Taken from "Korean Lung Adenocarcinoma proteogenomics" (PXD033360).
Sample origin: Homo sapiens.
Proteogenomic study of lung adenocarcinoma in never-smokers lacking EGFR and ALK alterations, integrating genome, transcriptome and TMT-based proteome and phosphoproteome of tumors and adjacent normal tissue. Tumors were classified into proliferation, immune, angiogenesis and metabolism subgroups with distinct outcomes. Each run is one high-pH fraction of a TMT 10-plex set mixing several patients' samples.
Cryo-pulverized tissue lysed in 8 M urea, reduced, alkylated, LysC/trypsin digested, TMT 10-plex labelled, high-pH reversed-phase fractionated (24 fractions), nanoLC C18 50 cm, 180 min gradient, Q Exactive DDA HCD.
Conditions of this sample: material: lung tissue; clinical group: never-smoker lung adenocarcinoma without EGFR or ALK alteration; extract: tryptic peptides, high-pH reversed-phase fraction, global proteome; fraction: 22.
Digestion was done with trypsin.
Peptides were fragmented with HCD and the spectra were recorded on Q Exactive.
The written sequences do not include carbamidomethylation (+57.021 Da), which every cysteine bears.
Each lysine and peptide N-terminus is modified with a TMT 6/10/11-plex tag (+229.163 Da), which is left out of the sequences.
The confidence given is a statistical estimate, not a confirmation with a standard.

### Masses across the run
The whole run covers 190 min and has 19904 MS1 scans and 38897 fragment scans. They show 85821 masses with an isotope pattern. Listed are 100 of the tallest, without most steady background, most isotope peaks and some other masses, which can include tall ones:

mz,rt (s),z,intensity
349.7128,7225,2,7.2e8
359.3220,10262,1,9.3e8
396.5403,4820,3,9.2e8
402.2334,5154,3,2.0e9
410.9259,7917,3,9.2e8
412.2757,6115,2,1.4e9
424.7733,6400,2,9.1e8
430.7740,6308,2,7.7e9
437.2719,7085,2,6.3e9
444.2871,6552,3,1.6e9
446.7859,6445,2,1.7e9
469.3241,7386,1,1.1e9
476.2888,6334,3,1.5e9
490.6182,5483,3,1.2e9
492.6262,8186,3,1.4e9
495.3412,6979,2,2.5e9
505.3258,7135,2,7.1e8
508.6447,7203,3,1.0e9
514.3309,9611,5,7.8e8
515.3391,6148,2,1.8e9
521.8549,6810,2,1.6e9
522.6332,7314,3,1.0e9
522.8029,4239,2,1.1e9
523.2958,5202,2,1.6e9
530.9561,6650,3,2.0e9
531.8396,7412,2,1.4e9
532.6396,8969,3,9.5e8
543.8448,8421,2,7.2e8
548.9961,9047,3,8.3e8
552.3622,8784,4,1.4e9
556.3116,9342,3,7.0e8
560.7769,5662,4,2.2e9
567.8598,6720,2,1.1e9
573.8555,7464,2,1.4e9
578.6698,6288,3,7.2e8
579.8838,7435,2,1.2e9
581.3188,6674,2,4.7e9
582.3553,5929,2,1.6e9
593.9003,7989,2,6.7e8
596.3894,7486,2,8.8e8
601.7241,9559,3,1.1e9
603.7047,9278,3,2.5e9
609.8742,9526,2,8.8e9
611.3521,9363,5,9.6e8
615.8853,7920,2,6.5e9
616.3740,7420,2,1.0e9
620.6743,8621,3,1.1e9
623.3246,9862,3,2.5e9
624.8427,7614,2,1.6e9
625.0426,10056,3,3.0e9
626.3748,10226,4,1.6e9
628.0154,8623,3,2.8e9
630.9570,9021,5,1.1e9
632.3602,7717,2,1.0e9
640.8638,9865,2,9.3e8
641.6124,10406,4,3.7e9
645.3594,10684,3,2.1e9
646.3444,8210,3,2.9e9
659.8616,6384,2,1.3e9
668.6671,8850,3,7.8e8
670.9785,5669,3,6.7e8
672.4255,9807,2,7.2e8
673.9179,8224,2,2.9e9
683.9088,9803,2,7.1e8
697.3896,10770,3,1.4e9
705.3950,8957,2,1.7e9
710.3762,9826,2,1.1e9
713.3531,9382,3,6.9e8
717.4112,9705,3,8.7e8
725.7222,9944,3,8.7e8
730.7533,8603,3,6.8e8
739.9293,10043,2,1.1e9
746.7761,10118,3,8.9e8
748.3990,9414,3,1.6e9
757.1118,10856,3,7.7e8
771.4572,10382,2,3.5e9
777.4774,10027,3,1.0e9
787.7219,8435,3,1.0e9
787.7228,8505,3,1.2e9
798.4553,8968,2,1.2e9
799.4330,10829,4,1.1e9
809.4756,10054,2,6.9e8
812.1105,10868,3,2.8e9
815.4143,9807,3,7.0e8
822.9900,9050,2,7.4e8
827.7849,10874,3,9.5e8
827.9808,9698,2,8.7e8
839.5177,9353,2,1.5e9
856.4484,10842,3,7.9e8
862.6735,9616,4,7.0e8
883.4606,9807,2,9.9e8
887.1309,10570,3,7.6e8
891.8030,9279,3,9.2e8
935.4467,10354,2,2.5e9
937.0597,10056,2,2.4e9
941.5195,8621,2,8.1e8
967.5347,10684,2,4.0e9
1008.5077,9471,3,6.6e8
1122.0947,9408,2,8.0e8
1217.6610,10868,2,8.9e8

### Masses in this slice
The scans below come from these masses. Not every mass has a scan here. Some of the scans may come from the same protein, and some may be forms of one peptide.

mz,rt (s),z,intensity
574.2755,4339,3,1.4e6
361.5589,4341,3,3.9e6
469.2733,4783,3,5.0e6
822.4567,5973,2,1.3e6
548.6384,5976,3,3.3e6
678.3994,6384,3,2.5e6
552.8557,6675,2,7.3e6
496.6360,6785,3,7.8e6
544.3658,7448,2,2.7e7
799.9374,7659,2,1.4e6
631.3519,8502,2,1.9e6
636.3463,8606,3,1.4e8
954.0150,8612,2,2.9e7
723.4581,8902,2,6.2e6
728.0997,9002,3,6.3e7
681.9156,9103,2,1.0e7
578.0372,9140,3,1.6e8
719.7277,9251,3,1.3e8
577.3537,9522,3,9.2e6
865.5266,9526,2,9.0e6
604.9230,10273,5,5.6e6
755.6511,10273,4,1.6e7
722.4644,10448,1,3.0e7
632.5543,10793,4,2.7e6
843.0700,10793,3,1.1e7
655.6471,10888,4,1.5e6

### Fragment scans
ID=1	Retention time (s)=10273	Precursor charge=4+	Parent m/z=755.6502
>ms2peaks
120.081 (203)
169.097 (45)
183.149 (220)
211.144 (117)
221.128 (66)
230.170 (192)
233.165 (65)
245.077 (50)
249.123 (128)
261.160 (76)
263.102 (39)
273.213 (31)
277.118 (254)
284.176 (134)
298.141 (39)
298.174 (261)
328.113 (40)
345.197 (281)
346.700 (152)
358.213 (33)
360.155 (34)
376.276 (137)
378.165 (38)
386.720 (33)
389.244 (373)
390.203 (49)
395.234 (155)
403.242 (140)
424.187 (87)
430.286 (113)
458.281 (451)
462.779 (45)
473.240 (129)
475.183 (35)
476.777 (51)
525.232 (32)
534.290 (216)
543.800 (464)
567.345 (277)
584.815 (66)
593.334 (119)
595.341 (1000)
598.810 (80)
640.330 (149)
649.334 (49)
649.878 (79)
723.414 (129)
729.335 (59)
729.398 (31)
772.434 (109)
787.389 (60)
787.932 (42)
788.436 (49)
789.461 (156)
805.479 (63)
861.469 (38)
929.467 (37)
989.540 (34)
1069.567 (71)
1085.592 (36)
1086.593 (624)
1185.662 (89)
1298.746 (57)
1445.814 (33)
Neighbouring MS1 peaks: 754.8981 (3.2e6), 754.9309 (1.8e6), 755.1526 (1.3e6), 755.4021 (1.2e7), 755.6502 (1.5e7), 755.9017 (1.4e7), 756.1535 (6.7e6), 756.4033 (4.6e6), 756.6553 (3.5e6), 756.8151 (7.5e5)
Top candidate: DLHPLFDETFEFLVPAEPCRK isolated at M+1 [99%]
From: Protein unc-13 homolog D (UNC13D, Q70J99)
Peak annotations: 120.081 is F immonium, 169.097 is int(PA), 183.149 is int(PL-CO), 211.144 is int(PL), 221.128 is int(TF-CO), 230.170 is intact tag, 233.165 is int(LF-CO), 245.077 is int(DE), 249.123 is int(TF), 261.160 is int(LF), 263.102 is int(FD), 277.118 is int(FE), 298.141 is int(PAE), 298.174 is b3^2+, 345.197 is b1, 346.700 is b4^2+, 358.213 is int(PLF), 360.155 is int(ETF-H2O), 376.276 is y1, 378.165 is int(ETF), 386.720 is y4-NH3^2+, 390.203 is int(EFL), 395.234 is y4^2+, 403.242 is b5^2+, 424.187 is int(FEF), 430.286 is a2, 458.281 is b2, 473.240 is int(PLFD), 476.777 is b6^2+, 525.232 is int(TFEF), 534.290 is b7^2+, 543.800 is y7^2+, 567.345 is a3, 593.334 is y8^2+, 595.341 is b3, 598.810 is b8^2+, 640.330 is b9-H2O^2+, 649.334 is b9^2+, 649.878 is y9^2+, 723.414 is y10^2+, 772.434 is y4-NH3, 787.389 is b11^2+, 787.932 is y11^2+, 788.436 is y11^2+ iso1, 789.461 is y4, 805.479 is b5, 861.469 is y12^2+, 989.540 is y6, 1069.567 is y7-NH3, 1086.593 is y7, 1185.662 is y8, 1298.746 is y9, 1445.814 is y10

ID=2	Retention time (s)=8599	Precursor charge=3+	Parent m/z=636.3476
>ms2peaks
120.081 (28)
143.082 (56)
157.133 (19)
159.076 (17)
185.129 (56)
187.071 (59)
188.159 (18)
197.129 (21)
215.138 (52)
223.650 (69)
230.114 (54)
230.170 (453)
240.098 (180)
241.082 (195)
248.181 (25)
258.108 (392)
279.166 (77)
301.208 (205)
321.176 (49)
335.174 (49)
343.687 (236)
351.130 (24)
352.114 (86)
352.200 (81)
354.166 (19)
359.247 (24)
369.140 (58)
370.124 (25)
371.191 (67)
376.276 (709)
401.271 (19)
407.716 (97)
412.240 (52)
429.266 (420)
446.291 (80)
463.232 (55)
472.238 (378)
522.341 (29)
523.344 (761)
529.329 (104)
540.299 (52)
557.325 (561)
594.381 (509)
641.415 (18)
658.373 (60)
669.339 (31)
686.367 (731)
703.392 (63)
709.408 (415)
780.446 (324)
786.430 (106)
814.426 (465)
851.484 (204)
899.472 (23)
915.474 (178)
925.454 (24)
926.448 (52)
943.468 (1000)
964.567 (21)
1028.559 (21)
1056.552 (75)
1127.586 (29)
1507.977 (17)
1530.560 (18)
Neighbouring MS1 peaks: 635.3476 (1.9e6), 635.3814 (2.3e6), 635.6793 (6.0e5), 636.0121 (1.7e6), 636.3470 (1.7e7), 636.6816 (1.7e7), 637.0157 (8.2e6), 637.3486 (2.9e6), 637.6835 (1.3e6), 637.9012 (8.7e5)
Top candidate: AQQEQELAADAFK [99%]
From: Glucosidase 2 subunit beta (PRKCSH, P14314)
Peak annotations: 120.081 is F immonium, 143.082 is int(AA), 157.133 is int(LA-CO), 159.076 is int(AD-CO), 185.129 is int(LA), 187.071 is int(AD), 230.114 is int(QE-CO), 230.170 is intact tag, 240.098 is int(QE-H2O), 258.108 is int(QE), 301.208 is b1, 359.247 is y1-NH3, 371.191 is int(QEL), 376.276 is y1, 401.271 is a2, 412.240 is b2-NH3, 429.266 is b2, 523.344 is y2, 529.329 is a3, 540.299 is b3-NH3, 557.325 is b3, 594.381 is y3, 658.373 is a4, 669.339 is b4-NH3, 686.367 is b4, 709.408 is y4, 780.446 is y5, 786.430 is a5, 814.426 is b5, 851.484 is y6, 915.474 is a6, 925.454 is b6-H2O, 926.448 is b6-NH3, 943.468 is b6, 964.567 is y7, 1028.559 is a7, 1056.552 is b7, 1127.586 is b8

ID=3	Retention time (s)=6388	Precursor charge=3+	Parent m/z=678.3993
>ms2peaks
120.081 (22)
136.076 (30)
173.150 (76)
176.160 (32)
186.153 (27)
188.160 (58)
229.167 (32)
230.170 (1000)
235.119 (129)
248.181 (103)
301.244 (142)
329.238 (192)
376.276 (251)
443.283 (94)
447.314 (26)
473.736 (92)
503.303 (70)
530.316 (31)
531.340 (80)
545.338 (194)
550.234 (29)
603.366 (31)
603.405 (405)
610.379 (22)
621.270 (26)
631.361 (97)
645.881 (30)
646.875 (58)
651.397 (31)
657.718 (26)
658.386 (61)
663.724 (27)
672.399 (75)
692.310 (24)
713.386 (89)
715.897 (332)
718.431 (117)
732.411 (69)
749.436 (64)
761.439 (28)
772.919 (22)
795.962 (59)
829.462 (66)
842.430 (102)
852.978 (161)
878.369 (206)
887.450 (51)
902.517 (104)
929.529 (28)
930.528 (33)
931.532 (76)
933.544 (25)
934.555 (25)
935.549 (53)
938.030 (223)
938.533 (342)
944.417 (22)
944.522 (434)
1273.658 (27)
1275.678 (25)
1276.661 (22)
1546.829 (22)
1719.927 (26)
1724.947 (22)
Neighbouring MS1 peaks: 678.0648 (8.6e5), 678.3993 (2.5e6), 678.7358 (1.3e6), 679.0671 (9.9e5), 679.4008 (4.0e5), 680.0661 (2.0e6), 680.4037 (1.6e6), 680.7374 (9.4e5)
Top candidate: VNSTTKPEDGGLK [99%]
From: DDB1- and CUL4-associated factor 1 (DCAF1, Q9Y4B6)
Peak annotations: 230.170 is intact tag, 301.244 is a1, 329.238 is b1, 376.276 is y1, 443.283 is b2, 530.316 is b3, 545.338 is b6^2+, 603.366 is a4, 603.405 is y4, 631.361 is b4, 651.397 is y8^2+, 658.386 is b8^2+, 672.399 is prec-H2O^3+, 715.897 is b9^2+, 718.431 is y5, 732.411 is b5, 772.919 is b11^2+, 795.962 is y11^2+, 829.462 is b12^2+, 852.978 is y12^2+, 944.522 is y7

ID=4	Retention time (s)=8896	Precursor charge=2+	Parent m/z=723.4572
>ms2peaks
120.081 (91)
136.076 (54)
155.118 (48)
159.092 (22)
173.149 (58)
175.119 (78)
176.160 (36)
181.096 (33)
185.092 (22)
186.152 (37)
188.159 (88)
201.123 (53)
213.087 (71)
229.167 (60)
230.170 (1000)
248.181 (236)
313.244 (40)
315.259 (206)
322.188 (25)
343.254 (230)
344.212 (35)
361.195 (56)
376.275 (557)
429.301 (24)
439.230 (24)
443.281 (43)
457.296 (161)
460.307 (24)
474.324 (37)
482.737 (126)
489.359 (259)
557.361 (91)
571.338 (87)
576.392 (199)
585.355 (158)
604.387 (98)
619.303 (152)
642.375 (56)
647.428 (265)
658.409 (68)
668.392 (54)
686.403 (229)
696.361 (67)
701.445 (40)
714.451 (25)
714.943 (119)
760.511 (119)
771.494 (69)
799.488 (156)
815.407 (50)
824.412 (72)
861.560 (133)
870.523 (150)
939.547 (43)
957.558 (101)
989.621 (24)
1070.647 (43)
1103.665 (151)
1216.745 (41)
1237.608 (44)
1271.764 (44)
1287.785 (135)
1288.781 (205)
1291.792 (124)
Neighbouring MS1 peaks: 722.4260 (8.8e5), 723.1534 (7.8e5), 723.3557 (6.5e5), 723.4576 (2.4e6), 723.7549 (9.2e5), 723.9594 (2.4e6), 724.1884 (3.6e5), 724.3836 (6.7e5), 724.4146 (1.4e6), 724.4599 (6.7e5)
Top candidate: LNQTIASLK [99%]
From: E3 ubiquitin-protein ligase TRIM4 (TRIM4, Q9C037)
Peak annotations: 201.123 is int(SL), 230.170 is intact tag, 315.259 is a1, 343.254 is b1, 376.275 is y1, 429.301 is a2, 457.296 is b2, 489.359 is y2, 557.361 is a3, 576.392 is y3, 585.355 is b3, 647.428 is y4, 658.409 is a4, 668.392 is b4-H2O, 686.403 is b4, 714.451 is prec-H2O^2+, 714.943 is prec-NH3^2+, 760.511 is y5, 771.494 is a5, 799.488 is b5, 861.560 is y6, 870.523 is b6, 939.547 is b7-H2O, 957.558 is b7, 989.621 is y7, 1070.647 is b8, 1103.665 is y8

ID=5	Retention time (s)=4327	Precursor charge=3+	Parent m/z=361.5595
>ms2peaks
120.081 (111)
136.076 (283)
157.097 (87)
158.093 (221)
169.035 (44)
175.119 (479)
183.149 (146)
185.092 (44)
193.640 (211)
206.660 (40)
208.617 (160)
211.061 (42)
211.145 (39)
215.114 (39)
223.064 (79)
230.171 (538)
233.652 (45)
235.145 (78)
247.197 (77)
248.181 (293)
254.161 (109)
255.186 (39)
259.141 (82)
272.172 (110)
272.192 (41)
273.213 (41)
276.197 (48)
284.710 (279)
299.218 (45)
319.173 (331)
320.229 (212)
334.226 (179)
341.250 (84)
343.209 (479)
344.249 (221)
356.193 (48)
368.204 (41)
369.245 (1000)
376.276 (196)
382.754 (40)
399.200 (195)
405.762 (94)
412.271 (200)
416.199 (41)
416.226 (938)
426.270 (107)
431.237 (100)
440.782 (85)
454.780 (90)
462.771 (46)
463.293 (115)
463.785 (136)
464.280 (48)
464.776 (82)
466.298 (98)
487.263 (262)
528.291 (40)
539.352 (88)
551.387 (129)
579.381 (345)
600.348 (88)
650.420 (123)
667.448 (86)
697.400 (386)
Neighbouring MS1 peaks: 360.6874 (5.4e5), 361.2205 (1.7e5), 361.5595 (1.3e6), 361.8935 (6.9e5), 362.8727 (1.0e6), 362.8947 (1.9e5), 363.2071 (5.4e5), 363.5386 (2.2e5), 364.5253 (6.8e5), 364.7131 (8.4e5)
Top candidate: RPLAPSGR [99%]
From: U5 small nuclear ribonucleoprotein TSSC4 (TSSC4, Q9Y5U2)
Peak annotations: 157.097 is int(PS-CO), 158.093 is y1-NH3, 175.119 is y1, 183.149 is int(PL-CO), 185.092 is int(PS), 193.640 is b1^2+, 208.617 is y4^2+, 211.145 is int(PL), 215.114 is y2-NH3, 230.171 is intact tag, 233.652 is b2-NH3^2+, 319.173 is y3, 334.226 is b4^2+, 382.754 is b5^2+, 399.200 is y4-NH3, 416.226 is y4, 426.270 is b6^2+, 454.780 is b7^2+, 466.298 is b2-NH3, 487.263 is y5, 579.381 is b3-NH3, 600.348 is y6, 650.420 is b4-NH3, 667.448 is b4, 697.400 is y7

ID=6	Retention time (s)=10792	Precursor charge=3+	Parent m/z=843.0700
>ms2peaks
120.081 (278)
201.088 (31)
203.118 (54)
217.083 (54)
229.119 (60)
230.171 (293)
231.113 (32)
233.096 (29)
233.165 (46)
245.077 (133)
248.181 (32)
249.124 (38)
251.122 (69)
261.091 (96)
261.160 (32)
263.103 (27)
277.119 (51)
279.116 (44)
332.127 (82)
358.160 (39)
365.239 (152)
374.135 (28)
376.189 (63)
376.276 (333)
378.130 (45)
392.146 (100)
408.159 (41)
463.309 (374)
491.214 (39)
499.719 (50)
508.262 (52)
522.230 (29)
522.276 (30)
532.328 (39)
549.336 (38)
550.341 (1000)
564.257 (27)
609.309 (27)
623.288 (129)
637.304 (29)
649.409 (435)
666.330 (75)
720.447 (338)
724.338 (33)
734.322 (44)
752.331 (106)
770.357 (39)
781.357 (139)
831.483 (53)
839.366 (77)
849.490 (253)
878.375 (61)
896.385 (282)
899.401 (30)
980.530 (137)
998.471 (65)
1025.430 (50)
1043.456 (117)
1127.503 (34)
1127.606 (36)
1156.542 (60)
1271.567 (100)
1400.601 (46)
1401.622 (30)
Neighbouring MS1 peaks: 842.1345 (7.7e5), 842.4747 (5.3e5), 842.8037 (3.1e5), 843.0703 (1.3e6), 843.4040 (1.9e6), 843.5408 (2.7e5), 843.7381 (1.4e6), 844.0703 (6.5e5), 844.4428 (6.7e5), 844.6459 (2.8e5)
Top candidate: GSEYDDFLDEFMEAVSSK [99%]
From: NADP-dependent malic enzyme (ME1, P48163)
Peak annotations: 120.081 is F immonium, 201.088 is int(EA), 217.083 is int(SE), 229.119 is int(LD), 230.171 is intact tag, 233.096 is int(ME-CO), 233.165 is int(FL-CO), 245.077 is int(DE), 249.124 is int(EF-CO), 251.122 is int(FM-CO), 261.091 is int(ME), 261.160 is int(FL), 263.103 is int(DF), 277.119 is int(EF), 279.116 is int(FM), 332.127 is int(MEA), 358.160 is int(LDE), 374.135 is int(DEF-H2O), 376.189 is int(DFL), 376.276 is y1, 378.130 is int(DDF), 392.146 is int(DEF), 408.159 is int(EFM), 463.309 is y2, 491.214 is int(DDFL), 532.328 is y3-H2O, 550.341 is y3, 649.409 is y4, 666.330 is b4, 720.447 is y5, 781.357 is b5, 831.483 is y6-H2O, 849.490 is y6, 878.375 is b6-H2O, 896.385 is b6, 980.530 is y7, 1043.456 is b7, 1127.606 is y8, 1156.542 is b8, 1271.567 is b9, 1400.601 is b10

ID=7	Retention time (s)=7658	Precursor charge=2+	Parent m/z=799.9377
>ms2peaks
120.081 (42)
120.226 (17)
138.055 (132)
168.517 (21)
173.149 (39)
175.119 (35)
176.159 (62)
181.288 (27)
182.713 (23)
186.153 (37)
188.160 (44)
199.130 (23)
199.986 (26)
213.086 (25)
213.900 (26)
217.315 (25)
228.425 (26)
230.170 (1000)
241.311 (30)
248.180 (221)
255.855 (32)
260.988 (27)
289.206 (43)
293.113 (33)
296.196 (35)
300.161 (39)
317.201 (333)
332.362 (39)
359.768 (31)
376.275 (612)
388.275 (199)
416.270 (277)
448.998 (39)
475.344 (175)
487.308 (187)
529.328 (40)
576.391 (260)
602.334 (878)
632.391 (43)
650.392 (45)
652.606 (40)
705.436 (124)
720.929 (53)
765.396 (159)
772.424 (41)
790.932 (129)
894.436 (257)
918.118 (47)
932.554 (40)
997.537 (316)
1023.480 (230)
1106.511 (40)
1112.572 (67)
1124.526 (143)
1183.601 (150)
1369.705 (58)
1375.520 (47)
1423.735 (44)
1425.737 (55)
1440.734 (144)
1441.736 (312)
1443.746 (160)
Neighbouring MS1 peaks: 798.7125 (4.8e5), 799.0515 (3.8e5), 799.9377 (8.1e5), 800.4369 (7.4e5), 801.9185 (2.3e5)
Top candidate: SVADYEETVK [99%]
From: Alpha-aminoadipic semialdehyde dehydrogenase (ALDH7A1, P49419)
Peak annotations: 230.170 is intact tag, 289.206 is a1, 293.113 is int(YE), 317.201 is b1, 376.275 is y1, 388.275 is a2, 416.270 is b2, 475.344 is y2, 487.308 is b3, 576.391 is y3, 602.334 is b4, 705.436 is y4, 765.396 is b5, 790.932 is prec-H2O^2+, 894.436 is b6, 997.537 is y6, 1023.480 is b7, 1106.511 is b8-H2O, 1112.572 is y7, 1124.526 is b8, 1183.601 is y8

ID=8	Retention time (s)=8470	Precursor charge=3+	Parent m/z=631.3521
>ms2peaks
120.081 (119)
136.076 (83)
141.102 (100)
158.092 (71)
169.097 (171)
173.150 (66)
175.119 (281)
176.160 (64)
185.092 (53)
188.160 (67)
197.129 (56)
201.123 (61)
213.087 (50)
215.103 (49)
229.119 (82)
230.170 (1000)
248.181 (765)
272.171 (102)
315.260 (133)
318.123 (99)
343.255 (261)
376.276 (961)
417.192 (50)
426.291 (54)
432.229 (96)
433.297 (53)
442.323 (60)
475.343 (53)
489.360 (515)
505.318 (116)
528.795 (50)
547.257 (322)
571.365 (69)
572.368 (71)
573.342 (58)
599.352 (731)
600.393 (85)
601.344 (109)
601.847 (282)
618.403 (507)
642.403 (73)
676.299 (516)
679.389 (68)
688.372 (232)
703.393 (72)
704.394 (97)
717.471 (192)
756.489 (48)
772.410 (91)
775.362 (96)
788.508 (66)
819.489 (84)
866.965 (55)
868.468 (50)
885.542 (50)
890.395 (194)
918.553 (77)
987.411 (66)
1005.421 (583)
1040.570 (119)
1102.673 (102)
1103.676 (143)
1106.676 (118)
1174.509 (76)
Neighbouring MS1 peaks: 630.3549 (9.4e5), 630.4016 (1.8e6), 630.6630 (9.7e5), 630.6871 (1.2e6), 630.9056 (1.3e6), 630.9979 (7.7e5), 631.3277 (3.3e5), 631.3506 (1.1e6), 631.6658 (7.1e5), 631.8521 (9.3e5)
Top candidate: LTEDTRQ(+0.98)LGLVVCR isolated at M+2 [50%]
From: U6 snRNA-associated Sm-like protein LSm7 (LSM7, Q9UK45), if the peptide is right
Peak annotations: 158.092 is y1-NH3, 175.119 is y1, 230.170 is intact tag, 315.260 is a1, 318.123 is y2-NH3, 343.255 is b1, 417.192 is y3-NH3, 426.291 is b2-H2O, 573.342 is b3, 688.372 is b4, 703.393 is y6, 704.394 is y6 iso1

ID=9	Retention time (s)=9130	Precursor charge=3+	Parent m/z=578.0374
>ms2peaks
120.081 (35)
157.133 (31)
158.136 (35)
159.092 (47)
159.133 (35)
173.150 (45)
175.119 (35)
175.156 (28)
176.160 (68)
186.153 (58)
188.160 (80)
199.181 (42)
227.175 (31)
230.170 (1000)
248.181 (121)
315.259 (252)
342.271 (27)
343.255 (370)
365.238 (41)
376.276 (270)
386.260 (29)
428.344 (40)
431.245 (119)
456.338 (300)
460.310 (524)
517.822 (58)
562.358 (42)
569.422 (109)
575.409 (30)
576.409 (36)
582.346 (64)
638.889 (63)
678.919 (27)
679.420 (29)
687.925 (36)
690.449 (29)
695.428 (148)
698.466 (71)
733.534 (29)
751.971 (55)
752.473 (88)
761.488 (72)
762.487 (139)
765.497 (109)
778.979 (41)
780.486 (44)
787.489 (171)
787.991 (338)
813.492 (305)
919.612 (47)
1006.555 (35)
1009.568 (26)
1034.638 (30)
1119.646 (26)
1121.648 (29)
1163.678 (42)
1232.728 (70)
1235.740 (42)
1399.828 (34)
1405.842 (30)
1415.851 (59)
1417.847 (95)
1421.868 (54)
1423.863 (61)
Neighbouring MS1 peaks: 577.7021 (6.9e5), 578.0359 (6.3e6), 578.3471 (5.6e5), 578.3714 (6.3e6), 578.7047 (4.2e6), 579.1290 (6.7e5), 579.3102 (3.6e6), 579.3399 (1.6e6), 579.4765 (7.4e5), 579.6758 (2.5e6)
Top candidate: ILIEDWKK [99%]
From: Glucosidase 2 subunit beta (PRKCSH, P14314)
Peak annotations: 159.092 is W immonium, 199.181 is int(LI-CO), 227.175 is int(LI), 230.170 is intact tag, 315.259 is a1, 343.255 is b1, 376.276 is y1, 428.344 is a2, 456.338 is b2, 460.310 is y3^2+, 517.822 is y4^2+, 569.422 is b3, 582.346 is y5^2+, 638.889 is y6^2+, 678.919 is b7^2+, 679.420 is b7^2+ iso1, 695.428 is y7^2+, 698.466 is b4, 733.534 is y2, 813.492 is b5, 919.612 is y3, 1034.638 is y4, 1163.678 is y5

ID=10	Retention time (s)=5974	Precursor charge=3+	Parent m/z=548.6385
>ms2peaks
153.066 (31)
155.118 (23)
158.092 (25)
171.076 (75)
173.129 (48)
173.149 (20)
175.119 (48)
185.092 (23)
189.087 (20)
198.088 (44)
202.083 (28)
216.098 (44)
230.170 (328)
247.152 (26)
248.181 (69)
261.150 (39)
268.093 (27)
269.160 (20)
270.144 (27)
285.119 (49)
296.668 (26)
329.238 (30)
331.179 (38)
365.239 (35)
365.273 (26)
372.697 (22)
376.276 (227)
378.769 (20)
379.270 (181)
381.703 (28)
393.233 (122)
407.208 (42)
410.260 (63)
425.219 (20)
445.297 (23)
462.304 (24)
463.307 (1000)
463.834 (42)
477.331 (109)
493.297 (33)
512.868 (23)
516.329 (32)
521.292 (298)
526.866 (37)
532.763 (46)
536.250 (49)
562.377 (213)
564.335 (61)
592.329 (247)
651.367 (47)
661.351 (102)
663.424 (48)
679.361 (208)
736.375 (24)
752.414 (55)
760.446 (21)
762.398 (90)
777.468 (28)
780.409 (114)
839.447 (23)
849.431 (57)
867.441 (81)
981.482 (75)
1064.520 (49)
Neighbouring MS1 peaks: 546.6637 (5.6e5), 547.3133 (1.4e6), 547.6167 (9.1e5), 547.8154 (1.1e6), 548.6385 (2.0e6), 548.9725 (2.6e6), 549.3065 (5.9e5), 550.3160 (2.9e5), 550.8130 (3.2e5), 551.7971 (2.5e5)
Top candidate: YQASTSNTVSK [99%]
From: Caveolae-associated protein 2 (CAVIN2, O95810)
Peak annotations: 171.076 is int(ST-H2O), 189.087 is int(ST), 198.088 is int(NT-H2O), 202.083 is int(SN), 216.098 is int(NT), 230.170 is intact tag, 365.239 is a1, 376.276 is y1, 393.233 is b1, 445.297 is y2-H2O, 463.307 is y2, 493.297 is a2, 521.292 is b2, 562.377 is y3, 564.335 is a3, 592.329 is b3, 651.367 is a4, 661.351 is b4-H2O, 663.424 is y4, 679.361 is b4, 752.414 is a5, 760.446 is y5-NH3, 762.398 is b5-H2O, 777.468 is y5, 780.409 is b5, 839.447 is a6, 849.431 is b6-H2O, 867.441 is b6, 981.482 is b7, 1064.520 is b8-H2O

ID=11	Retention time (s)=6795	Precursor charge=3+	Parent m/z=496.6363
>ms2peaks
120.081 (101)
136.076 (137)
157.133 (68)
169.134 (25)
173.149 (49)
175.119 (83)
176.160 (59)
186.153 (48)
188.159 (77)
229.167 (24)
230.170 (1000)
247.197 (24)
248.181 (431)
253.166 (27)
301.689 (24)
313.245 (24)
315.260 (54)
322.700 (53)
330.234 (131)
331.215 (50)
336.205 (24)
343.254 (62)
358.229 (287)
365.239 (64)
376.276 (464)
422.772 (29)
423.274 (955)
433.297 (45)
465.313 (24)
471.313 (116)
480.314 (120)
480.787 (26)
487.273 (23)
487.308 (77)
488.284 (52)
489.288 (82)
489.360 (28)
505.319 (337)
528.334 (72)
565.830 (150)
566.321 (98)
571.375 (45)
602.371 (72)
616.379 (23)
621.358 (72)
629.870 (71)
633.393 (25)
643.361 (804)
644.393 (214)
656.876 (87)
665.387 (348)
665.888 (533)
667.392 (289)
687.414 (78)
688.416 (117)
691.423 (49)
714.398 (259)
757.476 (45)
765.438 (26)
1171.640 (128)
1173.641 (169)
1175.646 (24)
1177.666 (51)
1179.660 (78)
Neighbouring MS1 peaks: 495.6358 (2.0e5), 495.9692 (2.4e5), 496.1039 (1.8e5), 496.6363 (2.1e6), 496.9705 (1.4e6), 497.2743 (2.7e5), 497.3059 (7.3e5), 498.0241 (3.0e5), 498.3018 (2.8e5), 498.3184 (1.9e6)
Top candidate: QIGDALREK [99%]
From: Alpha-aminoadipic semialdehyde dehydrogenase (ALDH7A1, P49419)
Peak annotations: 230.170 is intact tag, 253.166 is y2^2+, 322.700 is y3-NH3^2+, 330.234 is a1, 331.215 is y3^2+, 358.229 is b1, 376.276 is y1, 423.274 is y5^2+, 471.313 is b2, 480.787 is y6^2+, 487.308 is y2-H2O, 505.319 is y2, 528.334 is b3, 643.361 is b4, 644.393 is y3-NH3, 714.398 is b5, 757.476 is y4-NH3

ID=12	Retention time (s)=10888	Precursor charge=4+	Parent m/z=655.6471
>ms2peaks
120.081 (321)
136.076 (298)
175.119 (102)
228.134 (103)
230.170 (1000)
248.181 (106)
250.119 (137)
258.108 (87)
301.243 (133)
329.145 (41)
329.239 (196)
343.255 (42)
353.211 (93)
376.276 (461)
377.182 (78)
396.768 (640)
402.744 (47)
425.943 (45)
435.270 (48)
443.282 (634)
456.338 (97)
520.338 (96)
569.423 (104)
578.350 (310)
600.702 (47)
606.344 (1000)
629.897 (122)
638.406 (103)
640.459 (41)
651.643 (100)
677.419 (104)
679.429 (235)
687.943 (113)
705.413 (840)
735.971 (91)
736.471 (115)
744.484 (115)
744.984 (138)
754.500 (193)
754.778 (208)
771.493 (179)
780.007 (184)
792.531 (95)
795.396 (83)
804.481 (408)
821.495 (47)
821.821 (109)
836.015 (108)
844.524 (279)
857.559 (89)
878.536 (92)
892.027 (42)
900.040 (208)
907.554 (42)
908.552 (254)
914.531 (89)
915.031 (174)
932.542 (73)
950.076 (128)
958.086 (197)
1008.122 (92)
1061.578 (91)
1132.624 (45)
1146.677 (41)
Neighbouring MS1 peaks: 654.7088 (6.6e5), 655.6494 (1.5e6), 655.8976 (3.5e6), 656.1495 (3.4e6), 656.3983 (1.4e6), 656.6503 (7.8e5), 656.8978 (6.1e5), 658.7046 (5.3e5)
Top candidate: VNYVVQEAIVVIRDIFRK [99%]
From: AP-2 complex subunit beta (AP2B1, P63010)
Peak annotations: 120.081 is F immonium, 136.076 is Y immonium, 228.134 is int(VQ), 230.170 is intact tag, 258.108 is int(QE), 301.243 is a1, 329.145 is int(QEA), 329.239 is b1, 376.276 is y1, 377.182 is int(NYV), 396.768 is y4^2+, 425.943 is y8^3+, 443.282 is b2, 520.338 is y11^3+, 578.350 is a3, 606.344 is b3, 629.897 is y8-NH3^2+, 638.406 is y8^2+, 677.419 is a4, 679.429 is y9-NH3^2+, 687.943 is y9^2+, 705.413 is b4, 735.971 is y10-NH3^2+, 736.471 is y10-NH3^2+ iso1, 744.484 is y10^2+, 744.984 is y10^2+ iso1, 771.493 is y11-NH3^2+, 780.007 is y11^2+, 792.531 is y4, 804.481 is b5, 836.015 is y12-NH3^2+, 844.524 is y12^2+, 900.040 is y13-NH3^2+, 907.554 is y5, 908.552 is y13^2+, 914.531 is b14^2+, 915.031 is b14^2+ iso1, 932.542 is b6, 958.086 is y14^2+, 1061.578 is b7, 1132.624 is b8

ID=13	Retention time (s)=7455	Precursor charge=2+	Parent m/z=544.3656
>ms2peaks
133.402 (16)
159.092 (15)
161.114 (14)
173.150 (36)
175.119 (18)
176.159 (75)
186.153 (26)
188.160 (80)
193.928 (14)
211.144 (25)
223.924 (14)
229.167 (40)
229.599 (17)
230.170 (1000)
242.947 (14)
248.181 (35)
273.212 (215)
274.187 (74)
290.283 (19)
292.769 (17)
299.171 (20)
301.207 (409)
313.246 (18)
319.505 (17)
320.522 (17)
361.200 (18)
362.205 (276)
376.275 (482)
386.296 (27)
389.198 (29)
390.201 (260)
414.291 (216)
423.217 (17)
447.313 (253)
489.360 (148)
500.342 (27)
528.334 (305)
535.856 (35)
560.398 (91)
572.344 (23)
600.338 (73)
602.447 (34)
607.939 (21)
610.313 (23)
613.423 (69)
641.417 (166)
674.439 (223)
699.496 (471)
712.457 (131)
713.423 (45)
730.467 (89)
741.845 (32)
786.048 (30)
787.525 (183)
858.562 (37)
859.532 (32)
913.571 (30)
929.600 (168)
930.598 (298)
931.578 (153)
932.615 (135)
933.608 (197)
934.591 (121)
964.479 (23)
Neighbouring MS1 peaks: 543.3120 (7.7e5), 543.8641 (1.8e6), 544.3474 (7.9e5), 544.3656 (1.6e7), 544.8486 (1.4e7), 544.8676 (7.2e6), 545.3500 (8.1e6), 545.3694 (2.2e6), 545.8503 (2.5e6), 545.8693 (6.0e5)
Top candidate: ALGGLAK [95%]
From: Ankyrin repeat domain-containing protein 35 (ANKRD35, Q8N283)
Peak annotations: 230.170 is intact tag, 273.212 is a1, 299.171 is int(GGLA), 301.207 is b1, 376.275 is y1, 386.296 is a2, 414.291 is b2, 447.313 is y2, 500.342 is a4, 528.334 is b4, 535.856 is prec-NH3^2+, 560.398 is y3, 613.423 is a5, 641.417 is b5, 674.439 is y5, 712.457 is b6, 787.525 is y6

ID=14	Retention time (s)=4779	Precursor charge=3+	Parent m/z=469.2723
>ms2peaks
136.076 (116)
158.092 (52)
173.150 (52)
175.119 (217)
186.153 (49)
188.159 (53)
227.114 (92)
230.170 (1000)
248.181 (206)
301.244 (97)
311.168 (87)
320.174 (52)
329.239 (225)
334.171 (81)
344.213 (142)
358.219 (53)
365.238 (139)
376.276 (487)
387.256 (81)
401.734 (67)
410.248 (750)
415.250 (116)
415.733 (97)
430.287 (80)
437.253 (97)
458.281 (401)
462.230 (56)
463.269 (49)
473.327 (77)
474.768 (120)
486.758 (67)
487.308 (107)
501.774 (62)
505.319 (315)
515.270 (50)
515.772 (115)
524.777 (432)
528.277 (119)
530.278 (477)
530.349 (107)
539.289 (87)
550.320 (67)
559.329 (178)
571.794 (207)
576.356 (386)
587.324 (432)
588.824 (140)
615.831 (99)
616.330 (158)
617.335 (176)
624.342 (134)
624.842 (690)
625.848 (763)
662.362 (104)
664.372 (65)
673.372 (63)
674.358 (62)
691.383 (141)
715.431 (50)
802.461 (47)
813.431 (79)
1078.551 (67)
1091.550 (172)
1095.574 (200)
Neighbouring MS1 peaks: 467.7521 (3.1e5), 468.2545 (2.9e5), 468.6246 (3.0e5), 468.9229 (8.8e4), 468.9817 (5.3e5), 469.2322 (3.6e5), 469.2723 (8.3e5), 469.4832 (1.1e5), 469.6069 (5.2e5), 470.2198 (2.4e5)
Top candidate: VEESRAEK [99%]
From: Caveolae-associated protein 2 (CAVIN2, O95810)
Peak annotations: 230.170 is intact tag, 301.244 is a1, 329.239 is b1, 358.219 is y4-NH3^2+, 376.276 is y1, 401.734 is y5-NH3^2+, 410.248 is y5^2+, 415.733 is b5^2+, 430.287 is a2, 458.281 is b2, 463.269 is prec-H2O^3+, 474.768 is y6^2+, 487.308 is y2-H2O, 505.319 is y2, 515.772 is b7^2+, 539.289 is y7^2+, 559.329 is a3, 576.356 is y3, 587.324 is b3, 674.358 is b4, 715.431 is y4-NH3, 802.461 is y5-NH3, 813.431 is b5-NH3

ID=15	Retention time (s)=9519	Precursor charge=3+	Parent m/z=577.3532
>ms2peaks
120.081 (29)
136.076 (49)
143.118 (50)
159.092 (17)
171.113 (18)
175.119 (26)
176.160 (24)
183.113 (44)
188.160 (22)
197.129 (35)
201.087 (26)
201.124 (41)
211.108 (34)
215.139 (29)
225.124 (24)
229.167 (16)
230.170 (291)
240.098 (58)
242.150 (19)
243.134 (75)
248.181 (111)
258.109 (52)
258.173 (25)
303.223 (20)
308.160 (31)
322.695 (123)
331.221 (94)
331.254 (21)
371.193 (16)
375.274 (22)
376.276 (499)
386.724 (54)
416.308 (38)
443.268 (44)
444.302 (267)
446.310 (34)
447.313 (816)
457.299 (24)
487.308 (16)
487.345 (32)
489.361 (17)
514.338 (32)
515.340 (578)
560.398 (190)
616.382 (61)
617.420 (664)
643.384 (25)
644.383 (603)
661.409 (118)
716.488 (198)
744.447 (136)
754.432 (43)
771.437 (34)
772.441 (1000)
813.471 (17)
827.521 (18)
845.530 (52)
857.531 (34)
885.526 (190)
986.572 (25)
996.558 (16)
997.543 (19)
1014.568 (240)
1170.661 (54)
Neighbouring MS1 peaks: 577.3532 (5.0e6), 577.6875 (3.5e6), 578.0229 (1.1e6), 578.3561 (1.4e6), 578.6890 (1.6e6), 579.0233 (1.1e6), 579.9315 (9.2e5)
Top candidate: TLAEQLEVGIAK [99%]
From: Protein unc-13 homolog D (UNC13D, Q70J99)
Peak annotations: 143.118 is int(GI-CO), 171.113 is int(GI), 201.087 is int(AE), 215.139 is int(LE-CO), 225.124 is int(LE-H2O), 230.170 is intact tag, 240.098 is int(EQ-H2O), 242.150 is int(QL), 243.134 is int(LE), 258.109 is int(EQ), 303.223 is a1, 331.221 is b1, 371.193 is int(EQL), 376.276 is y1, 416.308 is a2, 444.302 is b2, 447.313 is y2, 487.345 is a3, 515.340 is b3, 560.398 is y3, 617.420 is y4, 644.383 is b4, 716.488 is y5, 744.447 is a5, 754.432 is b5-H2O, 772.441 is b5, 827.521 is y6-H2O, 845.530 is y6, 857.531 is a6, 885.526 is b6, 986.572 is a7, 996.558 is b7-H2O, 997.543 is b7-NH3, 1014.568 is b7, 1170.661 is b9

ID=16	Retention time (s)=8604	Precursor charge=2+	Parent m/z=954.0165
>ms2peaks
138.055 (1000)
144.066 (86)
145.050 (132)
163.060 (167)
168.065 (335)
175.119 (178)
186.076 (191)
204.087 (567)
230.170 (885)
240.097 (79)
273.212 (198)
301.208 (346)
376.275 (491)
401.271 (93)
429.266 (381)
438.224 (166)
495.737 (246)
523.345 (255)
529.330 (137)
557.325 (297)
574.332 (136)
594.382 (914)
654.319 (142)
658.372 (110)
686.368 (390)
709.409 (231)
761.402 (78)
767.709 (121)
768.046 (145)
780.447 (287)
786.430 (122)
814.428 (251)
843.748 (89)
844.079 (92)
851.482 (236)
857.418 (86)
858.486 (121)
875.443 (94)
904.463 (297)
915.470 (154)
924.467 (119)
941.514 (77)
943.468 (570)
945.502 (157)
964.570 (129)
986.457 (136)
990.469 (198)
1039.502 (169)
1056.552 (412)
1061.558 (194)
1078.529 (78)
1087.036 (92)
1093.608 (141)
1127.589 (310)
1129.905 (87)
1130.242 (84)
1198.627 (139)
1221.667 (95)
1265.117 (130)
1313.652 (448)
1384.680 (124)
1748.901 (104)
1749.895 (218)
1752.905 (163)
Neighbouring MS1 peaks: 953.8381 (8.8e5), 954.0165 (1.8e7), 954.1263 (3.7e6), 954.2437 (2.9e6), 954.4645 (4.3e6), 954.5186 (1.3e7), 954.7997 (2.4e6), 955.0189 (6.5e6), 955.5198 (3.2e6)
Same neutral mass as scan 2, in a different charge state and at about the same time. The peaks in common include that scan's b8, y1, y2, y3, y4, y5, y6 and y7.
Top candidate: AQQEQELAADAFK [99%]
From: Glucosidase 2 subunit beta (PRKCSH, P14314)
Peak annotations: 230.170 is intact tag, 273.212 is a1, 301.208 is b1, 376.275 is y1, 401.271 is a2, 429.266 is b2, 523.345 is y2, 529.330 is a3, 557.325 is b3, 594.382 is y3, 658.372 is a4, 686.368 is b4, 709.409 is y4, 780.447 is y5, 786.430 is a5, 814.428 is b5, 851.482 is y6, 915.470 is a6, 943.468 is b6, 945.502 is prec-NH3^2+, 964.570 is y7, 1056.552 is b7, 1093.608 is y8, 1127.589 is b8, 1198.627 is b9, 1221.667 is y9, 1313.652 is b10, 1384.680 is b11

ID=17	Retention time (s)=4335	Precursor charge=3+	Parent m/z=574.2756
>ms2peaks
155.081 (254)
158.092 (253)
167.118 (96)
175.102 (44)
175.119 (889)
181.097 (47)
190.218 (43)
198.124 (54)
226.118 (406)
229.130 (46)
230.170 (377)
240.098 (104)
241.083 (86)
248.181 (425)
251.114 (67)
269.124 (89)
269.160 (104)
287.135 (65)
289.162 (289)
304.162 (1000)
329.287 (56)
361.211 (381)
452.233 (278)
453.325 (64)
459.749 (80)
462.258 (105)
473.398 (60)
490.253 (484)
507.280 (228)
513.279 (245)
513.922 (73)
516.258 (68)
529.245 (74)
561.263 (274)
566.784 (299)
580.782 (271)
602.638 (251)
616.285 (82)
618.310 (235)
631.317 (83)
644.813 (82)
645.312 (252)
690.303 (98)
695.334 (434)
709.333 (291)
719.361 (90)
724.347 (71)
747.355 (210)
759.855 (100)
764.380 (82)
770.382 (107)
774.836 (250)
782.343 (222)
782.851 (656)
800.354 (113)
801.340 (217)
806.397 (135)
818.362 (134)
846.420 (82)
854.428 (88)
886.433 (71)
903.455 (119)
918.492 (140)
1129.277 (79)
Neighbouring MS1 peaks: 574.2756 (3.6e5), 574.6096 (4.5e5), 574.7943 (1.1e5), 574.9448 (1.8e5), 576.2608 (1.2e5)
Top candidate: MEQERQEQEER [99%]
From: Drebrin (DBN1, Q16643)
Peak annotations: 158.092 is y1-NH3, 175.119 is y1, 230.170 is intact tag, 287.135 is y2-NH3, 304.162 is y2, 361.211 is b1, 452.233 is b5^2+, 462.258 is a2, 490.253 is b2, 516.258 is b6^2+, 561.263 is y4, 580.782 is b7^2+, 616.285 is y9^2+, 618.310 is b3, 644.813 is b8^2+, 690.303 is y5, 709.333 is b9^2+, 719.361 is a4, 747.355 is b4, 800.354 is y6-H2O, 801.340 is y6-NH3, 818.362 is y6, 886.433 is b5-NH3, 903.455 is b5

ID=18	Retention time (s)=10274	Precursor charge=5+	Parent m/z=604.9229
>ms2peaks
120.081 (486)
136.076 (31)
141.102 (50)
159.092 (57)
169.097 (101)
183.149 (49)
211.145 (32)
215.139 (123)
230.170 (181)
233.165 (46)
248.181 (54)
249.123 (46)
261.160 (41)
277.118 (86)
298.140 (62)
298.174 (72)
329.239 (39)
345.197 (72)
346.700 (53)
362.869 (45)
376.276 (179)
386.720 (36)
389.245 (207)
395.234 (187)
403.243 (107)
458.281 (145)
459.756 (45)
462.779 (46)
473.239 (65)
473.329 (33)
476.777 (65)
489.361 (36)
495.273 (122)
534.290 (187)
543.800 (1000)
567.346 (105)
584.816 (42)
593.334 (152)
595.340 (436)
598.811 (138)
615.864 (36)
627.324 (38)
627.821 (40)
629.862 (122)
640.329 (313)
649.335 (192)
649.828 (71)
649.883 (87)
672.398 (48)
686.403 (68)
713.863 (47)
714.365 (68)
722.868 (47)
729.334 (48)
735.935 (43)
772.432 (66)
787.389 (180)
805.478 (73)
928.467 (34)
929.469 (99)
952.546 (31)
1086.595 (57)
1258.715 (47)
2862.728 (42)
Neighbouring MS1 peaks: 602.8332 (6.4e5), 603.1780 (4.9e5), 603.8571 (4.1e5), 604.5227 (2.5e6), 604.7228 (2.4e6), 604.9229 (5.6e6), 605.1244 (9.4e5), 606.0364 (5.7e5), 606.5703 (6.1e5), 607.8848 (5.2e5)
Top candidate: DLHPLFDETFEFLVPAEPCRK isolated at M+2 [99%]
From: Protein unc-13 homolog D (UNC13D, Q70J99)
Peak annotations: 120.081 is F immonium, 141.102 is int(PA-CO), 169.097 is int(PA), 183.149 is int(PL-CO), 211.145 is int(PL), 230.170 is intact tag, 233.165 is int(LF-CO), 249.123 is int(TF), 261.160 is int(LF), 277.118 is int(FE), 298.140 is int(PAE), 298.174 is b3^2+, 345.197 is b1, 346.700 is b4^2+, 362.869 is y7^3+, 376.276 is y1, 386.720 is y4-NH3^2+, 395.234 is y4^2+, 403.243 is b5^2+, 458.281 is b2, 459.756 is y5^2+, 473.239 is int(PLFD), 476.777 is b6^2+, 495.273 is y6^2+, 534.290 is b7^2+, 543.800 is y7^2+, 567.346 is a3, 584.816 is y8-NH3^2+, 593.334 is y8^2+, 595.340 is b3, 598.811 is b8^2+, 640.329 is b9-H2O^2+, 649.335 is b9^2+, 649.883 is y9^2+, 713.863 is b10-H2O^2+, 714.365 is b10-H2O^2+ iso1, 722.868 is b10^2+, 772.432 is y4-NH3, 787.389 is b11^2+, 805.478 is b5, 952.546 is b6, 1086.595 is y7

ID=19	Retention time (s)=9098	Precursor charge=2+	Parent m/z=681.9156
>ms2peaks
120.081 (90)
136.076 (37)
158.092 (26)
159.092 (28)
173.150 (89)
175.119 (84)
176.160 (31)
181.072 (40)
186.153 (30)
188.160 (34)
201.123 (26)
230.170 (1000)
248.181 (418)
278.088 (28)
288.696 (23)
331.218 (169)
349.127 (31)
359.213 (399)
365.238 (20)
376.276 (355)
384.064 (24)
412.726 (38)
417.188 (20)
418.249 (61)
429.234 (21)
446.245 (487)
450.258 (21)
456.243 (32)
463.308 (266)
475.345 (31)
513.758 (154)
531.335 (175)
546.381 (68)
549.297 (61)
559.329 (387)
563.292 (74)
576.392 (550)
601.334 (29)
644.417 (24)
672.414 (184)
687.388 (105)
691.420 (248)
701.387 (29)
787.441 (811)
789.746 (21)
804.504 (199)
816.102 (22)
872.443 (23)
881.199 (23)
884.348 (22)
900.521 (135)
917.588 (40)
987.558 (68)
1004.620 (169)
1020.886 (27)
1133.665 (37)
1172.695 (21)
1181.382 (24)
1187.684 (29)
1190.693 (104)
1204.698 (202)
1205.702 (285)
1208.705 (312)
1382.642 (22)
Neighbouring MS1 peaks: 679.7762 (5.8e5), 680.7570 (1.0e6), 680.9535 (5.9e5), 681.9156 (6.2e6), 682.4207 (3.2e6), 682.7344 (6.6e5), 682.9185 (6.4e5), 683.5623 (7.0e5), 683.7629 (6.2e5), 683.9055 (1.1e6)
Top candidate: ESILDLSK [99%]
From: U6 snRNA-associated Sm-like protein LSm7 (LSM7, Q9UK45)
Peak annotations: 201.123 is int(SI), 230.170 is intact tag, 331.218 is a1, 359.213 is b1, 376.276 is y1, 418.249 is a2, 429.234 is int(SILD), 446.245 is b2, 463.308 is y2, 531.335 is a3, 559.329 is b3, 576.392 is y3, 644.417 is a4, 672.414 is b4, 691.420 is y4, 787.441 is b5, 804.504 is y5, 900.521 is b6, 917.588 is y6, 987.558 is b7, 1004.620 is y7

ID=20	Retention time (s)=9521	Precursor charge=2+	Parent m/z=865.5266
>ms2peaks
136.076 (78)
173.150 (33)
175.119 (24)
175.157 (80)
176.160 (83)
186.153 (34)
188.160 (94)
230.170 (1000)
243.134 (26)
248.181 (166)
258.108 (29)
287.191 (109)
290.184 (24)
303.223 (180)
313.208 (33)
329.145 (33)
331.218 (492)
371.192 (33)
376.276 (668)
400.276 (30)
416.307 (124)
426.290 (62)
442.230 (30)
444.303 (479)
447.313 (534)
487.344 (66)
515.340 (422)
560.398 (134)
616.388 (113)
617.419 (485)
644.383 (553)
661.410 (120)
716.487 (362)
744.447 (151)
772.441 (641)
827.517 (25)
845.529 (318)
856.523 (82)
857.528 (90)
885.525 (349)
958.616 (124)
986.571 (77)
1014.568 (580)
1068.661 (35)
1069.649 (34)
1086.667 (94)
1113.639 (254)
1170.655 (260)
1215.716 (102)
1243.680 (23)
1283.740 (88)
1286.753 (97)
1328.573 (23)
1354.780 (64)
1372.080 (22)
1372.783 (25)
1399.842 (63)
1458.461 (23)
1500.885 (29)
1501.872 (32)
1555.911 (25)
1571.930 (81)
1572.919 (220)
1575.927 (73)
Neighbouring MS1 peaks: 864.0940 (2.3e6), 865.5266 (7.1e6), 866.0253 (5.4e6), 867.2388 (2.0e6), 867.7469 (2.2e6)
Same neutral mass as scan 15, at another charge and at about the same time. Shared peaks include scan 15's b7, b9, y1, y2, y3, y4, y5 and y6.
Top candidate: TLAEQLEVGIAK [99%]
From: Protein unc-13 homolog D (UNC13D, Q70J99)
Peak annotations: 230.170 is intact tag, 243.134 is int(LE), 258.108 is int(EQ), 303.223 is a1, 329.145 is int(AEQ), 331.218 is b1, 371.192 is int(EQL), 376.276 is y1, 416.307 is a2, 426.290 is b2-H2O, 442.230 is int(LAEQ), 444.303 is b2, 447.313 is y2, 487.344 is a3, 515.340 is b3, 560.398 is y3, 616.388 is a4, 617.419 is y4, 644.383 is b4, 716.487 is y5, 744.447 is a5, 772.441 is b5, 827.517 is y6-H2O, 845.529 is y6, 856.523 is prec-H2O^2+, 857.528 is a6, 885.525 is b6, 958.616 is y7, 986.571 is a7, 1014.568 is b7, 1068.661 is y8-H2O, 1069.649 is y8-NH3, 1086.667 is y8, 1113.639 is b8, 1170.655 is b9, 1215.716 is y9, 1283.740 is b10, 1286.753 is y10, 1354.780 is b11, 1399.842 is y11

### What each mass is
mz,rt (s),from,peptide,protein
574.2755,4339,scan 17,MEQERQEQEER,DBN1
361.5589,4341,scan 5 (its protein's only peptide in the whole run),RPLAPSGR,TSSC4 (rests on one peptide)
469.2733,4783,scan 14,VEESRAEK,CAVIN2
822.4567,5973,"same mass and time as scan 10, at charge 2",YQASTSNTVSK,CAVIN2
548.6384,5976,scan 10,YQASTSNTVSK,CAVIN2
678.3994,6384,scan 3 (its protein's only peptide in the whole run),VNSTTKPEDGGLK,DCAF1 (rests on one peptide)
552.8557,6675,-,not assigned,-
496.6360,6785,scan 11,QIGDALREK,ALDH7A1
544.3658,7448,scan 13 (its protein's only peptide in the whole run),ALGGLAK,ANKRD35 (rests on one peptide)
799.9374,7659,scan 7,SVADYEETVK,ALDH7A1
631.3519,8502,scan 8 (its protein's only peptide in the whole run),LTEDTRQ(+0.98)LGLVVCR isolated at M+2 (uncertain),"LSM7, if the peptide is right (rests on one peptide)"
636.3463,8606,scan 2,AQQEQELAADAFK,PRKCSH
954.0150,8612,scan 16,AQQEQELAADAFK,PRKCSH
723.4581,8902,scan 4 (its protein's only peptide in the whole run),LNQTIASLK,TRIM4 (rests on one peptide)
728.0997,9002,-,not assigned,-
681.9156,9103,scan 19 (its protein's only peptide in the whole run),ESILDLSK,LSM7 (rests on one peptide)
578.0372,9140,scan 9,ILIEDWKK,PRKCSH
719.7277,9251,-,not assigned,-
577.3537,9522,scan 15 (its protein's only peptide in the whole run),TLAEQLEVGIAK,UNC13D (rests on one peptide)
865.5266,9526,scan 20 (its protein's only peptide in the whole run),TLAEQLEVGIAK,UNC13D (rests on one peptide)
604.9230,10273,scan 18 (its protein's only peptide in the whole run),DLHPLFDETFEFLVPAEPCRK isolated at M+2,UNC13D (rests on one peptide)
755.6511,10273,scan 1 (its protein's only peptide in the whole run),DLHPLFDETFEFLVPAEPCRK isolated at M+1,UNC13D (rests on one peptide)
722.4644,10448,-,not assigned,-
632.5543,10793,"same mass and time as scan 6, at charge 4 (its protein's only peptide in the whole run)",GSEYDDFLDEFMEAVSSK,ME1 (rests on one peptide)
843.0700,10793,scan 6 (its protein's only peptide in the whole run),GSEYDDFLDEFMEAVSSK,ME1 (rests on one peptide)
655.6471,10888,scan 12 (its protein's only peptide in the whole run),VNYVVQEAIVVIRDIFRK,AP2B1 (rests on one peptide)

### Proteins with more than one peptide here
- Scans 1, 15, 18 and 20: 2 peptides of Protein unc-13 homolog D (UNC13D, Q70J99). These scans cover residues 762-773 and 974-994 of its 1090 residues.
- Scans 2, 9 and 16: 2 peptides of Glucosidase 2 subunit beta (PRKCSH, P14314). These scans cover residues 143-150 and 207-219 of its 528 residues.
- Scans 7 and 11: 2 peptides of Alpha-aminoadipic semialdehyde dehydrogenase (ALDH7A1, P49419). These scans cover residues 84-93 and 116-124 of its 539 residues.
- Scans 10 and 14: 2 peptides of Caveolae-associated protein 2 (CAVIN2, O95810). These scans cover residues 103-113 and 223-230 of its 425 residues.